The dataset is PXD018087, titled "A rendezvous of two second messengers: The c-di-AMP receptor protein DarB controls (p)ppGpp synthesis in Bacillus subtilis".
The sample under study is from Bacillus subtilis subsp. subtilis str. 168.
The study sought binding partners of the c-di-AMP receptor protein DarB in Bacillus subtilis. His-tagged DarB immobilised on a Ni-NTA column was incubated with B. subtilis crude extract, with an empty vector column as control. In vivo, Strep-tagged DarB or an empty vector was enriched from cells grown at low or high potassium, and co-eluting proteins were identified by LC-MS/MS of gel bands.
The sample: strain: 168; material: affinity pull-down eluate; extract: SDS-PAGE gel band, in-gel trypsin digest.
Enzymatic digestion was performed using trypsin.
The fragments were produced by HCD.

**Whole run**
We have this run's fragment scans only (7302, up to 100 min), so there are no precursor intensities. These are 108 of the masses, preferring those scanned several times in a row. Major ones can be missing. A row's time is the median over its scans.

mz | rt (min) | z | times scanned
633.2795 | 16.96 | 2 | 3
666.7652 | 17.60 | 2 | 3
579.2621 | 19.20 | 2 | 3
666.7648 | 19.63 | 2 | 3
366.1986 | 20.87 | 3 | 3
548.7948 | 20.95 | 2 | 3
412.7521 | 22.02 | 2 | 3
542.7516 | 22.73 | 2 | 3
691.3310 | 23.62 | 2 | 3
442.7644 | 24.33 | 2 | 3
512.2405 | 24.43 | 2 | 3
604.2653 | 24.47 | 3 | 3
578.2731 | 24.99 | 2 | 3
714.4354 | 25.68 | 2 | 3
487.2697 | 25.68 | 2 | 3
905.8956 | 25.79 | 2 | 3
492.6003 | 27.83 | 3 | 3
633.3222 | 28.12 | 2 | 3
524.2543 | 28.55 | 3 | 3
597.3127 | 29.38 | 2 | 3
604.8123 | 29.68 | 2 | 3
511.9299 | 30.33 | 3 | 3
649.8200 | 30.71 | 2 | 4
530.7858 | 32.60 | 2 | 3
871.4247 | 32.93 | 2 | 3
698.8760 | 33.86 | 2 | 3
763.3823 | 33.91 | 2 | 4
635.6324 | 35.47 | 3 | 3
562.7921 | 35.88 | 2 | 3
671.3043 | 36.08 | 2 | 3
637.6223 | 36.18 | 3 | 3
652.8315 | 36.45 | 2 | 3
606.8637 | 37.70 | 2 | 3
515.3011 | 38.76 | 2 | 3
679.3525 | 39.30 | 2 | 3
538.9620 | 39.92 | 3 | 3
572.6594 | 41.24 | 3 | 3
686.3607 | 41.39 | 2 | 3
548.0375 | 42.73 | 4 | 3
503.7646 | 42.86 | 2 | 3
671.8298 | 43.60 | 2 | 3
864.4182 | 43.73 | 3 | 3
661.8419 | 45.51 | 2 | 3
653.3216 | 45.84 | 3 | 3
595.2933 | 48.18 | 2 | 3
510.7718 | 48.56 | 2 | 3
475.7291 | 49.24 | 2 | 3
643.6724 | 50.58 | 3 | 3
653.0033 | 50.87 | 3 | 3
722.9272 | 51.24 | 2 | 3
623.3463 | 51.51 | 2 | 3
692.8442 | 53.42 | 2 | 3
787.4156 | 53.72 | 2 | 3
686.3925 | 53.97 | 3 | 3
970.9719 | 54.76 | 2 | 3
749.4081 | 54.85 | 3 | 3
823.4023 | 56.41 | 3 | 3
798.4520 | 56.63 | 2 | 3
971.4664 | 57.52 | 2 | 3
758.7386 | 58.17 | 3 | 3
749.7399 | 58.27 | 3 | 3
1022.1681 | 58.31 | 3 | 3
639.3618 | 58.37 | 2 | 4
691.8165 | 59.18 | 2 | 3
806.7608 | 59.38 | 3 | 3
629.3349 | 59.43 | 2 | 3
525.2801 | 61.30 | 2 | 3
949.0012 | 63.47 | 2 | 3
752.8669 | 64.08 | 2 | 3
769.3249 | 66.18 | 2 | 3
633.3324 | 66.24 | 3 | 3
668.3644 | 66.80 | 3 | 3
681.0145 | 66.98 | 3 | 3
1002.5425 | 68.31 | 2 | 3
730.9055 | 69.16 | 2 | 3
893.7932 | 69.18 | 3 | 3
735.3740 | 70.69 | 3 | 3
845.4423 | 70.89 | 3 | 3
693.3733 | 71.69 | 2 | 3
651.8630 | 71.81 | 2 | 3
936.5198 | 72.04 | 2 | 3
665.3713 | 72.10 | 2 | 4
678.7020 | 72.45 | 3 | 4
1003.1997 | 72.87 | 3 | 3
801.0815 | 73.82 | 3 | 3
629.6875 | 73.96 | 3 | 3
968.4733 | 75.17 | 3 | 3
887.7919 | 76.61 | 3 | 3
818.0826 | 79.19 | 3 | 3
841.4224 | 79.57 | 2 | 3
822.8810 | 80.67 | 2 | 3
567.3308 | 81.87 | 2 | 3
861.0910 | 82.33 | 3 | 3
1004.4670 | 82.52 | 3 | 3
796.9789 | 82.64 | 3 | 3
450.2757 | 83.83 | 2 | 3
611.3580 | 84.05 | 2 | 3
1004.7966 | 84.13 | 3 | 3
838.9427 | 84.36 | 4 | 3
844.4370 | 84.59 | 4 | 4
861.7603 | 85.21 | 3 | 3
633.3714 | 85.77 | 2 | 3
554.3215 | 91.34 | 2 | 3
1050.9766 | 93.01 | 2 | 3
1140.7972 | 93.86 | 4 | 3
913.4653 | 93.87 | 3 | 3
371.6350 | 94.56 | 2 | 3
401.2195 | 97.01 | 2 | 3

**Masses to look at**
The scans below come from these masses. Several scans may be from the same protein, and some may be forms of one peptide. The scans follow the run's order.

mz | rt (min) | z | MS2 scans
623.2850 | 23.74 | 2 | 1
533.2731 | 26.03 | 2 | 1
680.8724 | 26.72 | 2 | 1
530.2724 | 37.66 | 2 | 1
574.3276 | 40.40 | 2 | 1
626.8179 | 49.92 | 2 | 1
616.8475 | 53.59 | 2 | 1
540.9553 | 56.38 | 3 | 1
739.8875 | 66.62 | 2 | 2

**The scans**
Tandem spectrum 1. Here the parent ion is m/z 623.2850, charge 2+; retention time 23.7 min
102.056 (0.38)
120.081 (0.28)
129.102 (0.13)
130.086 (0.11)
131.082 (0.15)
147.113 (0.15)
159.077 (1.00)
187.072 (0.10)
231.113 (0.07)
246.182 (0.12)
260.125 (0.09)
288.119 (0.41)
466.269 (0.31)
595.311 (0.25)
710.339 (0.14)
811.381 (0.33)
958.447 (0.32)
Annotation:
* 147.11 = y1
* 246.18 = y2
* 466.27 = y4
* 595.31 = y5
* 710.34 = y6
* 811.38 = y7
* 958.45 = y8
* 159.08 = b2
* 288.12 = b3
* 129.10 = y1-H2O
* 130.09 = y1-NH3
* 131.08 = a2
* 260.13 = a3
* 187.07 = int. GE
* 102.06 = imm E
* 120.08 = imm F
Top hit: TGEFTDEGYVK (prob. 99%)
Source protein: Uncharacterized ABC transporter extracellular-binding protein YurO (yurO, O32156)

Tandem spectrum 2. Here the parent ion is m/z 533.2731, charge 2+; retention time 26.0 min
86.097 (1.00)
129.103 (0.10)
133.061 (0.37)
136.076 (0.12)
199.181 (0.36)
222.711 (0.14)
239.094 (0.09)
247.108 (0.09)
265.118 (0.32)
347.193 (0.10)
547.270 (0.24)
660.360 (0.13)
Annotation:
* 347.19 = y3
* 547.27 = y5
* 660.36 = y6
* 129.10 = y1-H2O
* 265.12 = a2
* 86.10 = imm L/I
* 136.08 = imm Y
Top hit: EYLIAEAEK (prob. 90%)
Source protein: Putative pyruvate, phosphate dikinase regulatory protein (yqfL, P54470)

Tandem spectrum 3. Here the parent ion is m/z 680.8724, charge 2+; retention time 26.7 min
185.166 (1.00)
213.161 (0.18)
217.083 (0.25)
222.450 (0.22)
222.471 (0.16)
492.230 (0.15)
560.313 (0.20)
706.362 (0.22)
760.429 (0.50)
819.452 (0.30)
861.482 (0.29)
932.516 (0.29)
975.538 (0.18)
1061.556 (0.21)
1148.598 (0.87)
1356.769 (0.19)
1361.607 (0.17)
Annotation:
* 560.31 = y5
* 760.43 = y7
* 861.48 = y8
* 932.52 = y9
* 1061.56 = y10
* 1148.60 = y11
* 213.16 = b2
* 185.17 = a2
* 217.08 = int. SE
Top hit: LVSEATSLQGVTR (prob. 99%)
Source protein: Penicillin-binding protein 3 (pbpC, P42971)

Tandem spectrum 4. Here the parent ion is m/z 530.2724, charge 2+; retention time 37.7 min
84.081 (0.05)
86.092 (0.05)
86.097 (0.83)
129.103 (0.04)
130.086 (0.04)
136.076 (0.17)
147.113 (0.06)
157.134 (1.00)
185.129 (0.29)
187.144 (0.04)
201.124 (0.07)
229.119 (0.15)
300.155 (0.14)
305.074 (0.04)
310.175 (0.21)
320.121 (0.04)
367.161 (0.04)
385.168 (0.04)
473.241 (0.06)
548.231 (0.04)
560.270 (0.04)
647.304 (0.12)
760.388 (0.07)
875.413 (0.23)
Annotation:
* 147.11 = y1
* 310.18 = y2
* 473.24 = y3
* 560.27 = y4
* 647.30 = y5
* 760.39 = y6
* 875.41 = y7
* 185.13 = b2
* 300.16 = b3
* 129.10 = y1-H2O
* 130.09 = y1-NH3
* 157.13 = a2
* 201.12 = int. LS
* 229.12 = int. LD
* 84.08 = imm K-NH3
* 86.10 = imm L/I
* 136.08 = imm Y
Top hit: ALDLSSYYK (prob. 99%)
Source protein: Uncharacterized ABC transporter extracellular-binding protein YurO (yurO, O32156)

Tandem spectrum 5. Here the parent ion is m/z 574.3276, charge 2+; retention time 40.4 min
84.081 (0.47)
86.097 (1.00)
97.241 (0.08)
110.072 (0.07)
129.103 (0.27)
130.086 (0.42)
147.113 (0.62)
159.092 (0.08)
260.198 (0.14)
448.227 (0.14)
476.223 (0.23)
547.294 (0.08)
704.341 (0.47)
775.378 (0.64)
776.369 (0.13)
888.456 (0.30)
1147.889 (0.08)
Annotation:
* 147.11 = y1
* 260.20 = y2
* 476.22 = b4
* 704.34 = b6
* 775.38 = b7
* 888.46 = b8
* 129.10 = y1-H2O
* 130.09 = y1-NH3
* 84.08 = imm K-NH3
* 86.10 = imm L/I
* 110.07 = imm H
Top hit: [-17.0265]-QLNHVEAIIK (prob. 99%)
Source protein: Signal recognition particle protein (ffh, P37105)

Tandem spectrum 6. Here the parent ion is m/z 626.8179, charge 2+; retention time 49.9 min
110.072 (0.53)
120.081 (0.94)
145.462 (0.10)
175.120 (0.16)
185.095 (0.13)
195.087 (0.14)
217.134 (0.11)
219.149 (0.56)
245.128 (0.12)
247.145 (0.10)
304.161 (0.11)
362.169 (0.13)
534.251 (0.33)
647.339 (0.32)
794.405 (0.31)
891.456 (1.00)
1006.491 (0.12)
Annotation:
* 175.12 = y1
* 304.16 = y2
* 534.25 = y4
* 647.34 = y5
* 794.41 = y6
* 891.46 = y7
* 1006.49 = y8
* 247.15 = b2
* 362.17 = b3
* 219.15 = a2
* 217.13 = int. PF-CO
* 245.13 = int. PF
* 120.08 = imm F
Top hit: VFDPFLTEER (prob. 99%)
Source protein: D-3-phosphoglycerate dehydrogenase (serA, P35136)

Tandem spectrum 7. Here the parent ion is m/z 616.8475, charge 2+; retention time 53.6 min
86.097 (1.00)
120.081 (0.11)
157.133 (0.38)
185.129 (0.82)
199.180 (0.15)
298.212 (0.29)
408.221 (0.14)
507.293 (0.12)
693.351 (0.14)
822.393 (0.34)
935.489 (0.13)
Annotation:
* 408.22 = y3
* 507.29 = y4
* 693.35 = y6
* 822.39 = y7
* 935.49 = y8
* 185.13 = b2
* 298.21 = b3
* 157.13 = a2
* 86.10 = imm L/I
* 120.08 = imm F
Top hit: LALLEADVNFK (prob. 99%)
Source protein: Signal recognition particle protein (ffh, P37105)

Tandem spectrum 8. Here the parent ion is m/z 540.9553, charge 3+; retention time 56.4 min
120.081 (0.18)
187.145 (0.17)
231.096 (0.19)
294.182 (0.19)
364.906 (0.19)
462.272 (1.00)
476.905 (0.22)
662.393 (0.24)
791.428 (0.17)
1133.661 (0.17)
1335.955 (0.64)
Annotation:
* 294.18 = y2
* 462.27 = y4
* 662.39 = y6
* 791.43 = y7
* 231.10 = b2
* 120.08 = imm F
Top hit: TEASGGITLESLPAFK (prob. 90%)
Source protein: Probable nicotinate-nucleotide pyrophosphorylase [carboxylating] (nadC, P39666)

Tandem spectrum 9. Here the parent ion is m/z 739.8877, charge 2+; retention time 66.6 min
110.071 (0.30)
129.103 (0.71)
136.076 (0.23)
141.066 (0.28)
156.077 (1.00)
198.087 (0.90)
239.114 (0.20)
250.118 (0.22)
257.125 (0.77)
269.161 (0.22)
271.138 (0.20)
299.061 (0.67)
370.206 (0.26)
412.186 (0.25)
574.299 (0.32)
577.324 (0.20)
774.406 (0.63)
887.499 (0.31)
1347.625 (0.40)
Annotation:
* 156.08 = y1
* 257.13 = y2
* 370.21 = y3
* 574.30 = y5
* 774.41 = y7
* 887.50 = y8
* 239.11 = y2-H2O
* 141.07 = b2-H2O
* 198.09 = b3-H2O
* 412.19 = b5-NH3
* 271.14 = int. GVN
* 110.07 = imm H
* 136.08 = imm Y
Top hit: GTGVNYISLGFLTH (prob. 90%)
Source protein: Probable nicotinate-nucleotide pyrophosphorylase [carboxylating] (nadC, P39666)

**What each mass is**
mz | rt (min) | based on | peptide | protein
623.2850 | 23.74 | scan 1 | TGEFTDEGYVK | yurO
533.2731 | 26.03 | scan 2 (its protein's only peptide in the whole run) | EYLIAEAEK | yqfL (rests on one peptide)
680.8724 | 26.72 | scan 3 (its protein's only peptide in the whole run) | LVSEATSLQGVTR | pbpC (rests on one peptide)
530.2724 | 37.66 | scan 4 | ALDLSSYYK | yurO
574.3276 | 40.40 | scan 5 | [-17.0265]-QLNHVEAIIK | ffh
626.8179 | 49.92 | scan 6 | VFDPFLTEER | serA
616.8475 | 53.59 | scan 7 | LALLEADVNFK | ffh
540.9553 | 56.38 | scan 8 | TEASGGITLESLPAFK | nadC
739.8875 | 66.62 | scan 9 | GTGVNYISLGFLTH | nadC

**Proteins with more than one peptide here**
- Scans 1 and 4: 2 peptides of Uncharacterized ABC transporter extracellular-binding protein YurO (yurO, O32156). These scans cover residues 109-117 and 223-233 of its 422 residues.
- Scans 5 and 7: 2 peptides of Signal recognition particle protein (ffh, P37105). These scans cover residues 37-47 and 372-381 of its 446 residues.
- Scans 8 and 9: 2 peptides of Probable nicotinate-nucleotide pyrophosphorylase [carboxylating] (nadC, P39666). These scans cover residues 234-263 of its 289 residues.